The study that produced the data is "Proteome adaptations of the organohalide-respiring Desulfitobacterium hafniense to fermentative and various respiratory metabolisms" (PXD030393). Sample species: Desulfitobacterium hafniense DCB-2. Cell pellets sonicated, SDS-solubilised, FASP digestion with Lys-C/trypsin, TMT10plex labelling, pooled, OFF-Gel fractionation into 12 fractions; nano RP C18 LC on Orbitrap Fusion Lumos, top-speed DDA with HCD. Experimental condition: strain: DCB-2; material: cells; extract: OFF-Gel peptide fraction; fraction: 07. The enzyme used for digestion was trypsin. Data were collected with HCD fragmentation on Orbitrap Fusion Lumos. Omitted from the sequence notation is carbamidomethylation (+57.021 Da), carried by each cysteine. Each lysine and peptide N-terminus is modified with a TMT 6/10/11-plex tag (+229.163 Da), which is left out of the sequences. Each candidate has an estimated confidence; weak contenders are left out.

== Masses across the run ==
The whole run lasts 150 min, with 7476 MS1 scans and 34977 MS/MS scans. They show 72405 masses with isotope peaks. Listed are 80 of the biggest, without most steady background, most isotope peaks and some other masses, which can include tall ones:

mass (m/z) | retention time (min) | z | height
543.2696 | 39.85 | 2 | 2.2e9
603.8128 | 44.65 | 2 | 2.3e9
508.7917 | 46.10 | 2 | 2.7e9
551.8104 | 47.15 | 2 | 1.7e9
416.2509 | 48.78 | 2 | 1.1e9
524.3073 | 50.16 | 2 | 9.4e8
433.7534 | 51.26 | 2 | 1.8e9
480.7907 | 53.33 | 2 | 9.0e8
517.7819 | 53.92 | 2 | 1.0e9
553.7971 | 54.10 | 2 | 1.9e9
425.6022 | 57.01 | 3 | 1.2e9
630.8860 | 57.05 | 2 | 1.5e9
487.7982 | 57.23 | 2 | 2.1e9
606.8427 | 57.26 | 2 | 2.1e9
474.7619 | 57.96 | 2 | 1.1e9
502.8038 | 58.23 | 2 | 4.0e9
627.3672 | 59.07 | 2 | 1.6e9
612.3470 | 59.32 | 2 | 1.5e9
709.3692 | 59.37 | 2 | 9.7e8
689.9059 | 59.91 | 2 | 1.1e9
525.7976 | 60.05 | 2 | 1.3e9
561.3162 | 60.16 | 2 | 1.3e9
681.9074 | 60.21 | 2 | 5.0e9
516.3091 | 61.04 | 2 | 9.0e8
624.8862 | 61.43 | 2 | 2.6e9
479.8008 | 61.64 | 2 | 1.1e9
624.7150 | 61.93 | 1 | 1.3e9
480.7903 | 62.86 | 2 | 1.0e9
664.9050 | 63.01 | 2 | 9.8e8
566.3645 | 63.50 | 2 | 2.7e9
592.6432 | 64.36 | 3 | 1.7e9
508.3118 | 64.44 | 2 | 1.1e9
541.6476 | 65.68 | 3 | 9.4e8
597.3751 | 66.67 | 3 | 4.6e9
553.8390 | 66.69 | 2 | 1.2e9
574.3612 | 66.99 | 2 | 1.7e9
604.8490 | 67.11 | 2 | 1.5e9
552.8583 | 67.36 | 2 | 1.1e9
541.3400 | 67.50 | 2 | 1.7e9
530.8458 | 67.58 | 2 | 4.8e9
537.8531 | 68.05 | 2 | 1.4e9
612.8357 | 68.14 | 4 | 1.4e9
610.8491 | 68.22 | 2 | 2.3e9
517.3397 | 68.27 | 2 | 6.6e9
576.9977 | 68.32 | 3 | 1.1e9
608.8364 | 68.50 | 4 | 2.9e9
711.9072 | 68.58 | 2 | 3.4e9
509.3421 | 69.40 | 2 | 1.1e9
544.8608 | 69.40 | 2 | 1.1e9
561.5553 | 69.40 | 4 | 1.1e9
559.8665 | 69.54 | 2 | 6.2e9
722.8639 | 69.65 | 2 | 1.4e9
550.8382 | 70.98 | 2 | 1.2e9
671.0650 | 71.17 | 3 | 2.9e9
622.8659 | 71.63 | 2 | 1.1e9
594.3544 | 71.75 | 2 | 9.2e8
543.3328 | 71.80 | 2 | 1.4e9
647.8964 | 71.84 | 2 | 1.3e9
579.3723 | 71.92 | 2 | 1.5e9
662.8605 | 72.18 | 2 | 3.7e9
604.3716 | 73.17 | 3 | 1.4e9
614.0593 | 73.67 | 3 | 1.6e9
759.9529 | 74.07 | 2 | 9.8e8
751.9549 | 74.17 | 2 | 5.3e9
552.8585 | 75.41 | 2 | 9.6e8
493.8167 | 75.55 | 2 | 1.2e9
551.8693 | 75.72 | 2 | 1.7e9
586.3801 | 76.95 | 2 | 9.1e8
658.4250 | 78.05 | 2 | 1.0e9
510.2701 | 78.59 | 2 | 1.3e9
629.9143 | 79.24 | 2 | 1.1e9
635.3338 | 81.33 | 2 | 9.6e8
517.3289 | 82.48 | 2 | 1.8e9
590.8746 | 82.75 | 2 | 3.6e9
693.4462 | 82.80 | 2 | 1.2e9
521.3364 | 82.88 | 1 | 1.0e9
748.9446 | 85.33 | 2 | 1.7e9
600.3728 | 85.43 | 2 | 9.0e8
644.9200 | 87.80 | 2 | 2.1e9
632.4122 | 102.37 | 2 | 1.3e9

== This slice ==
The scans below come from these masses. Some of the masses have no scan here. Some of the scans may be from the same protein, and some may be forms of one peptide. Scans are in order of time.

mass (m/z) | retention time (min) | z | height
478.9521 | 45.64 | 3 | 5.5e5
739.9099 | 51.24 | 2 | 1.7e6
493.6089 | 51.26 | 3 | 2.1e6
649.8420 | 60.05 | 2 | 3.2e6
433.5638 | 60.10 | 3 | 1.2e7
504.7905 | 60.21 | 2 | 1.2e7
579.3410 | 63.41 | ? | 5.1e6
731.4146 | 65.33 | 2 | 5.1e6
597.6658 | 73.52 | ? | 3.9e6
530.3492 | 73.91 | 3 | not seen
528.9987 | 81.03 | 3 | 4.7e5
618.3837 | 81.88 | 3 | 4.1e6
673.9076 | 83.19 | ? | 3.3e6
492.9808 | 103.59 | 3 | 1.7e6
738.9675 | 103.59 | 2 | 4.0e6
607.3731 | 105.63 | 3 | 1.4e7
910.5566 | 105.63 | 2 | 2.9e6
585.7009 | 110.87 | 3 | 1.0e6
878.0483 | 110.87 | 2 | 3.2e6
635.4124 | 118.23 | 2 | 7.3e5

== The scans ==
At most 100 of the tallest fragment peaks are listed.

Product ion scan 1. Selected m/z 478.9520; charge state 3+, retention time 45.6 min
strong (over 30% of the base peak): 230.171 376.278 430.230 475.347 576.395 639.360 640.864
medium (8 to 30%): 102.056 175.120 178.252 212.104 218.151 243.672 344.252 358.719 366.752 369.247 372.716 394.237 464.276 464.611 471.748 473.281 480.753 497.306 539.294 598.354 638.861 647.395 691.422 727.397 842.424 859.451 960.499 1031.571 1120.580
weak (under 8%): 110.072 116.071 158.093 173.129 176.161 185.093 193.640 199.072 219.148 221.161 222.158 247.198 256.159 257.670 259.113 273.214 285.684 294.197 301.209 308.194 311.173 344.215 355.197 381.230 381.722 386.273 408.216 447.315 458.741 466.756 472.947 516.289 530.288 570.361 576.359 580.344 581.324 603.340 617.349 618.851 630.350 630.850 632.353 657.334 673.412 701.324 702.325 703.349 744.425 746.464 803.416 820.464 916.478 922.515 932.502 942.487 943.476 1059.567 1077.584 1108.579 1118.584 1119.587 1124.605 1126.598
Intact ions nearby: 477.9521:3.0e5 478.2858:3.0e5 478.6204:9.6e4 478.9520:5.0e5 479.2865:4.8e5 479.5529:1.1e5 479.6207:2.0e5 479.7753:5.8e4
Peptide call: RQTEDTVK 99%
Protein: YcdC (Dhaf_1808, B8FQG2)
Fragment annotation: 376.28 y1, 475.35 y2, 576.40 y3, 691.42 y4, 820.46 y5, 386.27 b1, 193.64 b1²⁺, 257.67 b2²⁺, 308.19 b3²⁺, 744.43 b4, 372.72 b4²⁺, 859.45 b5, 430.23 b5²⁺, 960.50 b6, 480.75 b6²⁺, 1059.57 b7, 530.29 b7²⁺, 673.41 y4-H2O, 1031.57 y7-H2O, 516.29 y7-H2O²⁺, 497.31 b2-NH3, 598.35 b3-NH3, 727.40 b4-NH3, 842.42 b5-NH3, 942.49 b6-H2O, 943.48 b6-NH3, 471.75 b6-H2O²⁺, 932.50 a6, 472.95 prec-H2O³⁺, 102.06 immonium E, 230.17 tag ion, 473.28 prec-H2O³⁺ isotope

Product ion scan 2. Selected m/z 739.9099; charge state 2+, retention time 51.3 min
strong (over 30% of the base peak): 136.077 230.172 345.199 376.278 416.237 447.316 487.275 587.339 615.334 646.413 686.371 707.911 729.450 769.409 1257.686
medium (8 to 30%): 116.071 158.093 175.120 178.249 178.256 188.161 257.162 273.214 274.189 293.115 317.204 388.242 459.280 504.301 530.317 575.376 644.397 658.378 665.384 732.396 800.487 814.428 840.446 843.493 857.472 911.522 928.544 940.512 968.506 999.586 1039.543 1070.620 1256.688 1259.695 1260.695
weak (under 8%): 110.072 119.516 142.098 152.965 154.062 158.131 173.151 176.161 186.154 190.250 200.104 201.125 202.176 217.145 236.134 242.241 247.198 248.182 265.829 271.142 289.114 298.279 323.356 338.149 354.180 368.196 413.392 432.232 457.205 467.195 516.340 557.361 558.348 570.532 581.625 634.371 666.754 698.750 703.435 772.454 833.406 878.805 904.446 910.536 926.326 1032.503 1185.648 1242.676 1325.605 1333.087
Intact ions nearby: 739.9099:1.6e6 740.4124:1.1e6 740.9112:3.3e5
Peptide call: DAAQAM[+15.9949]AQAK 99%
Protein: Tetratricopeptide repeat protein (Dhaf_3013, B8FYW3)
Fragment annotation: 376.28 y1, 447.32 y2, 575.38 y3, 646.41 y4, 345.20 b1, 416.24 b2, 487.28 b3, 615.33 b4, 686.37 b5, 833.41 b6, 904.45 b7, 1032.50 b8, 557.36 y3-H2O, 558.35 y3-NH3, 729.45 y5-CH4SO, 800.49 y6-CH4SO, 928.54 y7-CH4SO, 999.59 y8-CH4SO, 1070.62 y9-CH4SO, 769.41 b6-CH4SO, 840.45 b7-CH4SO, 968.51 b8-CH4SO, 1039.54 b9-CH4SO, 317.20 a1, 388.24 a2, 459.28 a3, 587.34 a4, 658.38 a5, 707.91 prec-CH4SO²⁺, 271.14 internal AAQ, 230.17 tag ion

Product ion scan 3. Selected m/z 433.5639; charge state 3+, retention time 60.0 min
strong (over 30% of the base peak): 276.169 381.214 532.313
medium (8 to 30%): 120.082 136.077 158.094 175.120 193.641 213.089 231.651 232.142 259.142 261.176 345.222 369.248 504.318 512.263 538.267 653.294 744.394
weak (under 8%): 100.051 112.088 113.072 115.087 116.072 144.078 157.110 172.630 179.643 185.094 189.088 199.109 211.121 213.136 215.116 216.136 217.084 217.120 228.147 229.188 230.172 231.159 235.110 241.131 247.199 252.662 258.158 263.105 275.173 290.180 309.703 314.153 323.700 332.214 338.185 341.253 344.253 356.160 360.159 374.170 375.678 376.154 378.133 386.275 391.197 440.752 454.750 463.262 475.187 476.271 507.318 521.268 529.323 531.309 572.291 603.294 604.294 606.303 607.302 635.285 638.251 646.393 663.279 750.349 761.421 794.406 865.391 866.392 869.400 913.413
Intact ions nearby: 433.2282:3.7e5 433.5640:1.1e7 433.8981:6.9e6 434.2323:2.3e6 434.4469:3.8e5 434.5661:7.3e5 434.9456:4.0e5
Peptide call: RYPDFDTR 99%
Protein: HTH OST-type domain-containing protein (Dhaf_2652, B8FW66)
Fragment annotation: 175.12 y1, 276.17 y2, 391.20 y3, 538.27 y4, 653.29 y5, 750.35 y6, 375.68 y6²⁺, 913.41 y7, 386.28 b1, 193.64 b1²⁺, 275.17 b2²⁺, 646.39 b3, 323.70 b3²⁺, 761.42 b4, 381.21 b4²⁺, 454.75 b5²⁺, 512.26 b6²⁺, 157.11 y1-H2O, 158.09 y1-NH3, 258.16 y2-H2O, 259.14 y2-NH3, 374.17 y3-NH3, 635.29 y5-H2O, 532.31 b2-NH3, 744.39 b4-NH3, 185.09 internal PD-CO, 189.09 internal DT-CO, 213.09 internal PD, 217.08 internal DT, 235.11 internal DF-CO, 263.11 internal DF, 360.16 internal PDF, 376.15 internal YPD, 378.13 internal DFD, 475.19 internal PDFD, 112.09 immonium R-NH3, 120.08 immonium F, 136.08 immonium Y, 230.17 tag ion

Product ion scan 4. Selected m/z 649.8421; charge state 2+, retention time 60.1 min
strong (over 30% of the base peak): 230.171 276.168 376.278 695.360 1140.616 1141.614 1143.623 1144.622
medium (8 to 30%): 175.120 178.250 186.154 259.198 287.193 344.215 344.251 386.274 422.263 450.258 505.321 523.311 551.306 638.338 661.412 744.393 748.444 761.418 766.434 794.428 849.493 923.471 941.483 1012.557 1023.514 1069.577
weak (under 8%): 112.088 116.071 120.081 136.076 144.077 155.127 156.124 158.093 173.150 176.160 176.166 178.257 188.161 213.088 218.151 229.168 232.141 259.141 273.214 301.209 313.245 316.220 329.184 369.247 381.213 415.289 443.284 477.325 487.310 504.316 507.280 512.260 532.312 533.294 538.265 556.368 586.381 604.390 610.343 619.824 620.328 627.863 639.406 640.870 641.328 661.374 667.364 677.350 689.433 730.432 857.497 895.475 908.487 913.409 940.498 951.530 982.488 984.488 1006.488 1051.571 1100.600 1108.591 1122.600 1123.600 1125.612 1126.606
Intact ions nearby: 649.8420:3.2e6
Same neutral mass as scan 3, at another charge and at about the same time. Recurring here: scan 3's b1, b4, b4²⁺, b6²⁺, y1, y2, y4 and y7.
Peptide call: RYPDFDTR 90%
Protein: HTH OST-type domain-containing protein (Dhaf_2652, B8FW66)
Fragment annotation: 175.12 y1, 276.17 y2, 538.27 y4, 913.41 y7, 386.27 b1, 761.42 b4, 381.21 b4²⁺, 908.49 b5, 1023.51 b6, 512.26 b6²⁺, 158.09 y1-NH3, 259.14 y2-NH3, 532.31 b2-NH3, 744.39 b4-NH3, 1006.49 b6-NH3, 641.33 prec-NH3²⁺, 112.09 immonium R-NH3, 120.08 immonium F, 136.08 immonium Y, 230.17 tag ion

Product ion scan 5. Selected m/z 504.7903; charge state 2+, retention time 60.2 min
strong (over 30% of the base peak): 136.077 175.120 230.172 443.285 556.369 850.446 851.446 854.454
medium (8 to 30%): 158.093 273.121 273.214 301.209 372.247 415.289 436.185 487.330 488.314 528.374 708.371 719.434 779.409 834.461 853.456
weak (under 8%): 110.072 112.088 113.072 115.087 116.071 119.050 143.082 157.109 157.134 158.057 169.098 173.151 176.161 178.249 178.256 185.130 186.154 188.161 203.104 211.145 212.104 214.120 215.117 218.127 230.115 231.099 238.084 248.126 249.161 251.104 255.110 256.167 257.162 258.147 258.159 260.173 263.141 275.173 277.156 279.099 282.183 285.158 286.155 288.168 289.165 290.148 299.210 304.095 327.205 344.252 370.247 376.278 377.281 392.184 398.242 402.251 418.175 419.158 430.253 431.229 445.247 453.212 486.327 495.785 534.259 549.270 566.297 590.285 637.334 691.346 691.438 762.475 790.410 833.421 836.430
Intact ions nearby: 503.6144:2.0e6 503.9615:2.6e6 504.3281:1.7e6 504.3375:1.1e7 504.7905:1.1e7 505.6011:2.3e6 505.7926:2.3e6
Peptide call: AAALYDR 99%
Protein: Uncharacterized protein (Dhaf_0672, B8FVV1)
Fragment annotation: 175.12 y1, 290.15 y2, 453.21 y3, 566.30 y4, 637.33 y5, 708.37 y6, 301.21 b1, 372.25 b2, 443.29 b3, 556.37 b4, 719.43 b5, 834.46 b6, 157.11 y1-H2O, 158.09 y1-NH3, 273.12 y2-NH3, 436.19 y3-NH3, 549.27 y4-NH3, 691.35 y6-NH3, 273.21 a1, 344.25 a2, 415.29 a3, 528.37 a4, 691.44 a5, 495.79 prec-H2O²⁺, 115.09 internal AA-CO, 143.08 internal AA, 157.13 internal AL-CO, 185.13 internal AL, 249.16 internal LY-CO, 251.10 internal YD-CO, 256.17 internal AAL, 277.16 internal LY, 279.10 internal YD, 392.18 internal LYD, 112.09 immonium R-NH3, 136.08 immonium Y, 230.17 tag ion

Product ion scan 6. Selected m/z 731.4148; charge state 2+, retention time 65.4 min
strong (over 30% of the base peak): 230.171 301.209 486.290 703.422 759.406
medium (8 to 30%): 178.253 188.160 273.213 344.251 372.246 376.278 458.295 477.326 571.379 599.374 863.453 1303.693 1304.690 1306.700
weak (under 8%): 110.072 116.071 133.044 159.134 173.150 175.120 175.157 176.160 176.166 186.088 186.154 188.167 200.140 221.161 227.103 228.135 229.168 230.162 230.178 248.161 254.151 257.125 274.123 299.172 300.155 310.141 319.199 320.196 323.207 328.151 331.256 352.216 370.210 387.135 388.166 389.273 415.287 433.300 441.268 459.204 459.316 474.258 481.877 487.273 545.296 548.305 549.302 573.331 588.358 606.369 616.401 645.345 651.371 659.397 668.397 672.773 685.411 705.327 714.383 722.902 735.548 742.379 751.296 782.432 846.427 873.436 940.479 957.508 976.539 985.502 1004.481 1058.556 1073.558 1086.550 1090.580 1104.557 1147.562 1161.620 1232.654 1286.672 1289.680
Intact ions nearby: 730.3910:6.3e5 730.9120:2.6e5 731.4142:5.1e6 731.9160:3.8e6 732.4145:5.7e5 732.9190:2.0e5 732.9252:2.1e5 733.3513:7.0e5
Peptide call: AANLCPETK 99%
Protein: YcdC (Dhaf_1808, B8FQG2)
Fragment annotation: 376.28 y1, 477.33 y2, 606.37 y3, 703.42 y4, 352.22 y4²⁺, 863.45 y5, 976.54 y6, 1090.58 y7, 1161.62 y8, 301.21 b1, 372.25 b2, 486.29 b3, 599.37 b4, 759.41 b5, 985.50 b7, 1086.55 b8, 459.32 y2-H2O, 588.36 y3-H2O, 685.41 y4-H2O, 846.43 y5-NH3, 1073.56 y7-NH3, 742.38 b5-NH3, 273.21 a1, 344.25 a2, 458.30 a3, 571.38 a4, 957.51 a7, 1058.56 a8, 722.90 prec-NH3²⁺, 186.09 internal AN, 200.14 internal NL-CO, 227.10 internal PE, 228.14 internal NL, 274.12 internal LC, 299.17 internal ANL, 310.14 internal PET-H2O, 328.15 internal PET, 387.14 internal CPE, 388.17 internal NLC, 459.20 internal ANLC, 133.04 immonium C(cam), 230.17 tag ion

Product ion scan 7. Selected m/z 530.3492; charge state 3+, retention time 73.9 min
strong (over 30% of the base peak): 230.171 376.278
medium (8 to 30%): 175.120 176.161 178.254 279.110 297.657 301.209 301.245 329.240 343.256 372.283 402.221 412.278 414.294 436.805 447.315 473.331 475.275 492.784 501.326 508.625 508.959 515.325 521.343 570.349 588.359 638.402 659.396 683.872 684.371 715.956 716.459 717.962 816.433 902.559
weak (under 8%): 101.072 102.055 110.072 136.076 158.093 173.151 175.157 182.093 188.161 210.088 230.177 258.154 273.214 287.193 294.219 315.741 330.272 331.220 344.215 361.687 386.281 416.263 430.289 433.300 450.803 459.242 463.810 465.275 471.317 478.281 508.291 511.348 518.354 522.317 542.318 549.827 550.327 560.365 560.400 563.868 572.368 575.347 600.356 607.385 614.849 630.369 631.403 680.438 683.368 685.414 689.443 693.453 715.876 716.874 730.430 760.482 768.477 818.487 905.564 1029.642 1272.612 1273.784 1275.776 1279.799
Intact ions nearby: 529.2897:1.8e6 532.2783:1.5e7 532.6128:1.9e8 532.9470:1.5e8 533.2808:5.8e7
Peptide call: KALEEIAK 90%
Protein: Glycine cleavage T protein (Aminomethyl transferase) (Dhaf_0320, B8G0W8)
Fragment annotation: 376.28 y1, 447.32 y2, 560.40 y3, 689.44 y4, 818.49 y5, 294.22 b1²⁺, 386.28 b3²⁺, 450.80 b4²⁺, 1029.64 b5, 515.33 b5²⁺, 607.39 b7²⁺, 430.29 y2-NH3, 102.06 immonium E, 230.17 tag ion

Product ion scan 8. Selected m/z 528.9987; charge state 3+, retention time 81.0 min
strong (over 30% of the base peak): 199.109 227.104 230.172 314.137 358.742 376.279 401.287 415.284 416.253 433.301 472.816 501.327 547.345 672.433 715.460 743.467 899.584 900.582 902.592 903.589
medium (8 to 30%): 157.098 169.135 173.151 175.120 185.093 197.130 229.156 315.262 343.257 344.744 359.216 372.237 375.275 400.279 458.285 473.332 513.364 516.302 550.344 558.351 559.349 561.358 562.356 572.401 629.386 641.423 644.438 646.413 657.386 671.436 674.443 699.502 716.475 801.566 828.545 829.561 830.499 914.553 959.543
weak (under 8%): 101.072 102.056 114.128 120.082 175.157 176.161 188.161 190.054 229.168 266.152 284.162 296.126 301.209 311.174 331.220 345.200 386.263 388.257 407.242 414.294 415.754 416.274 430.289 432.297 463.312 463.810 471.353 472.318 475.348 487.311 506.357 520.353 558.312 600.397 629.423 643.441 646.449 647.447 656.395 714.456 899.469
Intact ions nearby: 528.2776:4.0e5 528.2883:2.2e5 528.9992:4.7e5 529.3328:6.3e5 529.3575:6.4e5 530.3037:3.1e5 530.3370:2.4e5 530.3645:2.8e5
Peptide call: AVIQVSEGPVK 85%
Protein: MucB/RseB N-terminal domain-containing protein (Dhaf_1090, B8FZS6)
Fragment annotation: 376.28 y1, 475.35 y2, 572.40 y3, 629.42 y4, 301.21 b1, 400.28 b2, 513.36 b3, 641.42 b4, 101.07 immonium Q, 102.06 immonium E, 230.17 tag ion

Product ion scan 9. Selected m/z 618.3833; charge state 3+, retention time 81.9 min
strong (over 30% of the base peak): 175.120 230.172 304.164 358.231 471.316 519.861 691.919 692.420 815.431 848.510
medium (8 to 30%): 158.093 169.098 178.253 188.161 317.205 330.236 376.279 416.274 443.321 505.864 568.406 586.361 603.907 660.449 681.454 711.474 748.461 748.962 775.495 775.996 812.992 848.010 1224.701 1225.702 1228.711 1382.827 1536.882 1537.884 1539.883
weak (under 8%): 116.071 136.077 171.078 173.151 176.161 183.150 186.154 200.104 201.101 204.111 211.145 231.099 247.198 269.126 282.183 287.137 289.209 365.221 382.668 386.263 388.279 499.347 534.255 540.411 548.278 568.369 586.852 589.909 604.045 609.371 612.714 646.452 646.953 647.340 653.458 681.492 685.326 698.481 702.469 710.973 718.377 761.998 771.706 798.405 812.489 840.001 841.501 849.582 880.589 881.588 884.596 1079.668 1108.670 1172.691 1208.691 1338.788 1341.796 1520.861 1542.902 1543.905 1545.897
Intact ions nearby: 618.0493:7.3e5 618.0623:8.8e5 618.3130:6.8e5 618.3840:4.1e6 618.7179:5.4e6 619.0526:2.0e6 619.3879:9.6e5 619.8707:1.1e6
Peptide call: QLPIKPALTEER 99%
Protein: YcdC (Dhaf_1808, B8FQG2)
Fragment annotation: 175.12 y1, 304.16 y2, 534.26 y4, 647.34 y5, 718.38 y6, 815.43 y7, 1172.69 y8, 586.85 y8²⁺, 1382.83 y10, 691.92 y10²⁺, 748.46 y11²⁺, 358.23 b1, 471.32 b2, 568.37 b3, 681.45 b4, 519.86 b5²⁺, 603.91 b7²⁺, 660.45 b8²⁺, 710.97 b9²⁺, 775.50 b10²⁺, 158.09 y1-NH3, 287.14 y2-NH3, 798.41 y7-NH3, 330.24 a1, 443.32 a2, 653.46 a4, 612.71 prec-NH3³⁺, 169.10 internal PA, 183.15 internal LP-CO, 211.15 internal LP, 231.10 internal TE, 282.18 internal PAL, 568.41 internal PIK, 681.49 internal LPIK, 849.58 internal PIKPAL, 230.17 tag ion, 692.42 y10²⁺ isotope, 711.47 b9²⁺ isotope

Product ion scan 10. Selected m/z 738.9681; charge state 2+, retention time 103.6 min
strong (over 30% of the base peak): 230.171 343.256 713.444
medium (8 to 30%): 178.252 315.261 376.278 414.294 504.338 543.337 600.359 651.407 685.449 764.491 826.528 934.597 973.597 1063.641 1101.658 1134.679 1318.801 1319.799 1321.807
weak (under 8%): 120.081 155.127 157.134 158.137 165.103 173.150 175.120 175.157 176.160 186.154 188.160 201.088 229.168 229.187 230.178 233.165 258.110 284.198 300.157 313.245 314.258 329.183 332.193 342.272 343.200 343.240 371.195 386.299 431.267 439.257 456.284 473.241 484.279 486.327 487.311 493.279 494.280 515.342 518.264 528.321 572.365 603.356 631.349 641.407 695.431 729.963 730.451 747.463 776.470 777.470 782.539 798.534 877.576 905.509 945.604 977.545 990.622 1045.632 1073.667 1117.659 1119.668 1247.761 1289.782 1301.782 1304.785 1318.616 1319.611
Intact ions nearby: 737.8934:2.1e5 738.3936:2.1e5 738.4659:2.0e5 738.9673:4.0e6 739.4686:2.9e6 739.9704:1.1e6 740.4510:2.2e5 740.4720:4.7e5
Peptide call: IAEGLLFQK 99%
Protein: Uncharacterized protein (Dhaf_0672, B8FVV1)
Fragment annotation: 376.28 y1, 504.34 y2, 651.41 y3, 764.49 y4, 877.58 y5, 934.60 y6, 1063.64 y7, 1134.68 y8, 343.26 b1, 414.29 b2, 543.34 b3, 600.36 b4, 713.44 b5, 826.53 b6, 973.60 b7, 1101.66 b8, 486.33 y2-H2O, 487.31 y2-NH3, 747.46 y4-NH3, 1045.63 y7-H2O, 1117.66 y8-NH3, 695.43 b5-H2O, 315.26 a1, 386.30 a2, 515.34 a3, 572.37 a4, 685.45 a5, 798.53 a6, 945.60 a7, 1073.67 a8, 729.96 prec-H2O²⁺, 730.45 prec-NH3²⁺, 201.09 internal AE, 258.11 internal AEG, 284.20 internal GLL, 300.16 internal EGL, 371.20 internal AEGL, 431.27 internal GLLF, 120.08 immonium F, 230.17 tag ion

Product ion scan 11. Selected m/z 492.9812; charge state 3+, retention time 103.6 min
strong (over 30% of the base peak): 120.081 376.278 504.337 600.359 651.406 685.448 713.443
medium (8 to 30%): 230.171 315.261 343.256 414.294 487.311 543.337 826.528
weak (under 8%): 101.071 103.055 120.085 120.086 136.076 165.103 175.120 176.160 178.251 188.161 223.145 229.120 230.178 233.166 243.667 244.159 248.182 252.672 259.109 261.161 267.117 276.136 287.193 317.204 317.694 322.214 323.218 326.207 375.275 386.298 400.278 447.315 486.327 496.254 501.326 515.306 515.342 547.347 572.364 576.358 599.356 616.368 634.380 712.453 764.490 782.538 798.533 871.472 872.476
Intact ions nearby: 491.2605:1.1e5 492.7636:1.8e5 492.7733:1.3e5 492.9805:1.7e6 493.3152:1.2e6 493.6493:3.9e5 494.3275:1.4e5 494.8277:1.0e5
The same neutral mass as scan 10, in a different charge state and at about the same time. Recurring here: that scan's b3, b4, b5, b6, y1, y2, y3 and y4.
Peptide call: IAEGLLFQK 99%
Protein: Uncharacterized protein (Dhaf_0672, B8FVV1)
Fragment annotation: 376.28 y1, 504.34 y2, 252.67 y2²⁺, 651.41 y3, 326.21 y3²⁺, 764.49 y4, 343.26 b1, 414.29 b2, 543.34 b3, 600.36 b4, 713.44 b5, 826.53 b6, 486.33 y2-H2O, 244.16 y2-NH3²⁺, 634.38 y3-NH3, 317.69 y3-NH3²⁺, 315.26 a1, 386.30 a2, 515.34 a3, 572.36 a4, 685.45 a5, 798.53 a6, 233.17 internal LF-CO, 261.16 internal LF, 276.14 internal FQ, 101.07 immonium Q, 120.08 immonium F, 230.17 tag ion

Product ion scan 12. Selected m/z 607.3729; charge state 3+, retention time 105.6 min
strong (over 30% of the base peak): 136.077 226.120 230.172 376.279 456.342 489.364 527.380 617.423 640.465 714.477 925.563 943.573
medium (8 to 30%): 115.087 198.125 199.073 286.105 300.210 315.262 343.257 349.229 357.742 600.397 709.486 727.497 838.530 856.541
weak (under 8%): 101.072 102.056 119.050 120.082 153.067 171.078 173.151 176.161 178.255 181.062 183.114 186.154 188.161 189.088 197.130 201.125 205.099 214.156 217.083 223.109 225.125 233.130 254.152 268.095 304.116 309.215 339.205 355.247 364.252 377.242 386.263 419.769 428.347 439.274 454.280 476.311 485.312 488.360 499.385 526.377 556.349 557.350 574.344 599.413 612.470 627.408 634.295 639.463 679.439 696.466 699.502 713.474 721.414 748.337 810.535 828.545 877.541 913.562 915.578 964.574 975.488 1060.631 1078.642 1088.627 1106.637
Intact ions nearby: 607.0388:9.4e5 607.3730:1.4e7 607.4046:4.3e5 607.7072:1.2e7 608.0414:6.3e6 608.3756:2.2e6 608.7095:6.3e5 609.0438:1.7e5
Peptide call: LLAISESYPQLK 99%
Protein: LemA family protein (Dhaf_0874, B8FX51)
Fragment annotation: 376.28 y1, 489.36 y2, 617.42 y3, 309.22 y3²⁺, 714.48 y4, 357.74 y4²⁺, 877.54 y5, 439.27 y5²⁺, 964.57 y6, 343.26 b1, 456.34 b2, 527.38 b3, 640.47 b4, 727.50 b5, 856.54 b6, 943.57 b7, 1106.64 b8, 599.41 y3-H2O, 600.40 y3-NH3, 696.47 y4-H2O, 349.23 y4-NH3²⁺, 709.49 b5-H2O, 838.53 b6-H2O, 925.56 b7-H2O, 1088.63 b8-H2O, 315.26 a1, 428.35 a2, 499.39 a3, 612.47 a4, 699.50 a5, 828.55 a6, 915.58 a7, 1078.64 a8, 183.11 internal IS-H2O, 189.09 internal SE-CO, 198.13 internal PQ-CO, 199.07 internal SE-H2O, 201.13 internal IS, 217.08 internal SE, 226.12 internal PQ, 286.11 internal SES-H2O, 304.12 internal SES, 339.21 internal PQL, 101.07 immonium Q, 102.06 immonium E, 136.08 immonium Y, 230.17 tag ion

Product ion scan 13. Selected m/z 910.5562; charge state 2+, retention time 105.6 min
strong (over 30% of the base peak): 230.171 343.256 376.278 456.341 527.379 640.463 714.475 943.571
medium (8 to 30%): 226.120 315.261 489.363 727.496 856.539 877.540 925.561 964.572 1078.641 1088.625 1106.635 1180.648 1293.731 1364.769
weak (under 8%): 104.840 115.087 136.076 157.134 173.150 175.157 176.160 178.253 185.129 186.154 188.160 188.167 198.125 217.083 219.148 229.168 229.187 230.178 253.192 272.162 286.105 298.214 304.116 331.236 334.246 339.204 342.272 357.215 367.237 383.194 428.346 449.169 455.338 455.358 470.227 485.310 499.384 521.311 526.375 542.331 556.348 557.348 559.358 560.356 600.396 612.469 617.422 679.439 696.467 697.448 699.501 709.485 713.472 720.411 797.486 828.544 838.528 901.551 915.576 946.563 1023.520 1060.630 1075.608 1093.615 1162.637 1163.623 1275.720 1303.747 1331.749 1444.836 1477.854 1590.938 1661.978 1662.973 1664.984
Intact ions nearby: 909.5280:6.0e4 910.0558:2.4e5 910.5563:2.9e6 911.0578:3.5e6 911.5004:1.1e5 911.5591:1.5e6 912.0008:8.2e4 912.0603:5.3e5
The same neutral mass as scan 12, at another charge and at about the same time. Recurring here: that scan's b7, b8, y1, y2, y3, y4, y5 and y6.
Peptide call: LLAISESYPQLK 99%
Protein: LemA family protein (Dhaf_0874, B8FX51)
Fragment annotation: 376.28 y1, 489.36 y2, 617.42 y3, 714.48 y4, 877.54 y5, 964.57 y6, 1093.62 y7, 1180.65 y8, 1293.73 y9, 1364.77 y10, 1477.85 y11, 343.26 b1, 456.34 b2, 527.38 b3, 640.46 b4, 727.50 b5, 856.54 b6, 943.57 b7, 1106.64 b8, 1331.75 b10, 1444.84 b11, 600.40 y3-NH3, 696.47 y4-H2O, 697.45 y4-NH3, 946.56 y6-H2O, 1075.61 y7-H2O, 1162.64 y8-H2O, 1163.62 y8-NH3, 1275.72 y9-H2O, 709.49 b5-H2O, 838.53 b6-H2O, 925.56 b7-H2O, 1088.63 b8-H2O, 315.26 a1, 428.35 a2, 499.38 a3, 612.47 a4, 699.50 a5, 828.54 a6, 915.58 a7, 1078.64 a8, 1303.75 a10, 901.55 prec-H2O²⁺, 157.13 internal LA-CO, 185.13 internal LA, 198.13 internal PQ-CO, 217.08 internal SE, 226.12 internal PQ, 272.16 internal AIS, 286.11 internal SES-H2O, 298.21 internal LAI, 304.12 internal SES, 339.20 internal PQL, 136.08 immonium Y, 230.17 tag ion

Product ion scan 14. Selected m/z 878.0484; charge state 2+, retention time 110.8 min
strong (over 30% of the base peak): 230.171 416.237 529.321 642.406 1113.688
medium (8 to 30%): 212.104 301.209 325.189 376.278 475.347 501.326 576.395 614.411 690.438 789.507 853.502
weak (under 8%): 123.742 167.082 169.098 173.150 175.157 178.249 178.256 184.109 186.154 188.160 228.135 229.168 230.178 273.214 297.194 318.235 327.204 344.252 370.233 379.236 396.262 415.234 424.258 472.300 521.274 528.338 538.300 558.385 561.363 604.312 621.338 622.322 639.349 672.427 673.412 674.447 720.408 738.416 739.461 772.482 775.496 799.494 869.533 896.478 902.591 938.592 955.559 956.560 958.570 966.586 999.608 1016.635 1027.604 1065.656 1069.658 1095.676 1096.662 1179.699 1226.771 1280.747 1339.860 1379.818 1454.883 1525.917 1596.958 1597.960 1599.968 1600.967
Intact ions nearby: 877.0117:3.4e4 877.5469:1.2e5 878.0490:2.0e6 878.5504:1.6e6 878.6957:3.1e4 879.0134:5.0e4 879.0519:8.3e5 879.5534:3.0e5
Peptide call: ADLIPNLVNTVK 99%
Protein: LemA family protein (Dhaf_0874, B8FX51)
Fragment annotation: 376.28 y1, 475.35 y2, 576.40 y3, 690.44 y4, 789.51 y5, 902.59 y6, 1016.64 y7, 1113.69 y8, 1226.77 y9, 1339.86 y10, 1454.88 y11, 301.21 b1, 416.24 b2, 529.32 b3, 642.41 b4, 739.46 b5, 853.50 b6, 966.59 b7, 1065.66 b8, 1179.70 b9, 1280.75 b10, 1379.82 b11, 558.39 y3-H2O, 672.43 y4-H2O, 673.41 y4-NH3, 772.48 y5-NH3, 999.61 y7-NH3, 1095.68 y8-H2O, 1096.66 y8-NH3, 273.21 a1, 501.33 a3, 614.41 a4, 938.59 a7, 869.53 prec-NH3²⁺, 184.11 internal PN-CO, 212.10 internal PN, 228.14 internal NL, 325.19 internal IPN, 327.20 internal NLV, 424.26 internal PNLV, 538.30 internal PNLVN, 639.35 internal PNLVNT, 230.17 tag ion

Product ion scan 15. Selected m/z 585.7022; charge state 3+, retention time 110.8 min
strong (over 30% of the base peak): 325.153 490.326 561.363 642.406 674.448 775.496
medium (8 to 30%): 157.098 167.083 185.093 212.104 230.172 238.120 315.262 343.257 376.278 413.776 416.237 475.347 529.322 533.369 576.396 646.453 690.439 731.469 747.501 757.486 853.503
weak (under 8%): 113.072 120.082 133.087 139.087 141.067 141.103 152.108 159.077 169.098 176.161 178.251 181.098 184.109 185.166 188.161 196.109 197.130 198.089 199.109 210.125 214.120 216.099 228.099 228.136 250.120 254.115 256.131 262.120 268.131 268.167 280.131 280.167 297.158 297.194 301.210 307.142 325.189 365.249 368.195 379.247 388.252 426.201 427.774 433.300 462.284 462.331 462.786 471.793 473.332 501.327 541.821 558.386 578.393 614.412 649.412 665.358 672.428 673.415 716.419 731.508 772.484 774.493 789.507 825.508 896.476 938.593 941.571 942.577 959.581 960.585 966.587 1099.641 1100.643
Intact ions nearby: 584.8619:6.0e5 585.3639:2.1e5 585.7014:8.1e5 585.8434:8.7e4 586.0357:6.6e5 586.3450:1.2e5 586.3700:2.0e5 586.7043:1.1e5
Same neutral mass as scan 14, in a different charge state and at about the same time. The peaks in common include that scan's b4, b6, b7, y1, y2, y3, y4 and y5.
Peptide call: ADLIPNLVNTVK 99%
Protein: LemA family protein (Dhaf_0874, B8FX51)
Fragment annotation: 376.28 y1, 475.35 y2, 576.40 y3, 690.44 y4, 789.51 y5, 301.21 b1, 416.24 b2, 529.32 b3, 642.41 b4, 853.50 b6, 966.59 b7, 558.39 y3-H2O, 672.43 y4-H2O, 673.42 y4-NH3, 772.48 y5-NH3, 501.33 a3, 614.41 a4, 825.51 a6, 938.59 a7, 325.19 internal IPN, 230.17 tag ion

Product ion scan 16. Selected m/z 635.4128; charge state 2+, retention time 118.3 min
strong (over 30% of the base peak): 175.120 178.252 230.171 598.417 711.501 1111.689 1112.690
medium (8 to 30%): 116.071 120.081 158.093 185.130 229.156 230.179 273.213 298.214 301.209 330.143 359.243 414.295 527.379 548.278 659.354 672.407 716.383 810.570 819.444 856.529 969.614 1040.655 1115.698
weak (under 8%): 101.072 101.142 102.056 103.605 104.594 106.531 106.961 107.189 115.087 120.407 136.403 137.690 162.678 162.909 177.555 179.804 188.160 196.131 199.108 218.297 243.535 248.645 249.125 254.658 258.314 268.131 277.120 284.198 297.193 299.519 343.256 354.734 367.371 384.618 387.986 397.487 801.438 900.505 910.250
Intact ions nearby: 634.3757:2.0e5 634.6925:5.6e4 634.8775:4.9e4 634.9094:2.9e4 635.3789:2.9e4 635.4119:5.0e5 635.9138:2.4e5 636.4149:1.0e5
Peptide call: ALLALVIGDR 99%
Protein: Tetratricopeptide repeat protein (Dhaf_3013, B8FYW3)
Fragment annotation: 175.12 y1, 672.41 y6, 856.53 y8, 969.61 y9, 301.21 b1, 414.30 b2, 527.38 b3, 598.42 b4, 711.50 b5, 810.57 b6, 158.09 y1-NH3, 330.14 y3-NH3, 273.21 a1, 284.20 internal ALV, 298.21 internal LLA, 230.17 tag ion

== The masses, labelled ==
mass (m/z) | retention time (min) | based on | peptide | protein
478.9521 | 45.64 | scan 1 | RQTEDTVK | YcdC (B8FQG2)
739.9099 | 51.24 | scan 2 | DAAQAM[+15.9949]AQAK | Tetratricopeptide repeat protein (B8FYW3)
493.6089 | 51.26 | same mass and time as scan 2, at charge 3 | DAAQAM[+15.9949]AQAK | Tetratricopeptide repeat protein (B8FYW3)
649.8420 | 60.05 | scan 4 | RYPDFDTR | HTH OST-type domain-containing protein (B8FW66)
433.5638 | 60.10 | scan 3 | RYPDFDTR | HTH OST-type domain-containing protein (B8FW66)
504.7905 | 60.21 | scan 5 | AAALYDR | Uncharacterized protein (B8FVV1)
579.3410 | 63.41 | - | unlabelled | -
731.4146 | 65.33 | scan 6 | AANLCPETK | YcdC (B8FQG2)
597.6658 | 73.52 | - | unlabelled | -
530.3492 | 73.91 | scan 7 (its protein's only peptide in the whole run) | KALEEIAK | Glycine cleavage T protein (Aminomethyl transferase) (B8G0W8) (rests on one peptide)
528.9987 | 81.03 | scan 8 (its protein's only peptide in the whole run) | AVIQVSEGPVK | MucB/RseB N-terminal domain-containing protein (B8FZS6) (rests on one peptide)
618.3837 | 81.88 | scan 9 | QLPIKPALTEER | YcdC (B8FQG2)
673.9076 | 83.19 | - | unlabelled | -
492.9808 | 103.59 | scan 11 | IAEGLLFQK | Uncharacterized protein (B8FVV1)
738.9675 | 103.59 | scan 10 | IAEGLLFQK | Uncharacterized protein (B8FVV1)
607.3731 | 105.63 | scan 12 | LLAISESYPQLK | LemA family protein (B8FX51)
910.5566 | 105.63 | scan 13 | LLAISESYPQLK | LemA family protein (B8FX51)
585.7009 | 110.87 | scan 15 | ADLIPNLVNTVK | LemA family protein (B8FX51)
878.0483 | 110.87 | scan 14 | ADLIPNLVNTVK | LemA family protein (B8FX51)
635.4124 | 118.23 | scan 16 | ALLALVIGDR | Tetratricopeptide repeat protein (B8FYW3)

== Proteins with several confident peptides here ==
- Scans 1, 6 and 9: 3 peptides of YcdC (Dhaf_1808, B8FQG2). These scans cover residues 211-219, 295-302 and 422-433 of its 490 residues.
- Scans 2 and 16: 2 peptides of Tetratricopeptide repeat protein (Dhaf_3013, B8FYW3). These scans cover residues 250-259 and 315-324 of its 340 residues.
- Scans 5, 10 and 11: 2 peptides of Uncharacterized protein (Dhaf_0672, B8FVV1). These scans cover residues 111-119 and 124-130 of its 552 residues.
- Scans 12, 13, 14 and 15: 2 peptides of LemA family protein (Dhaf_0874, B8FX51). These scans cover residues 47-58 and 101-112 of its 185 residues.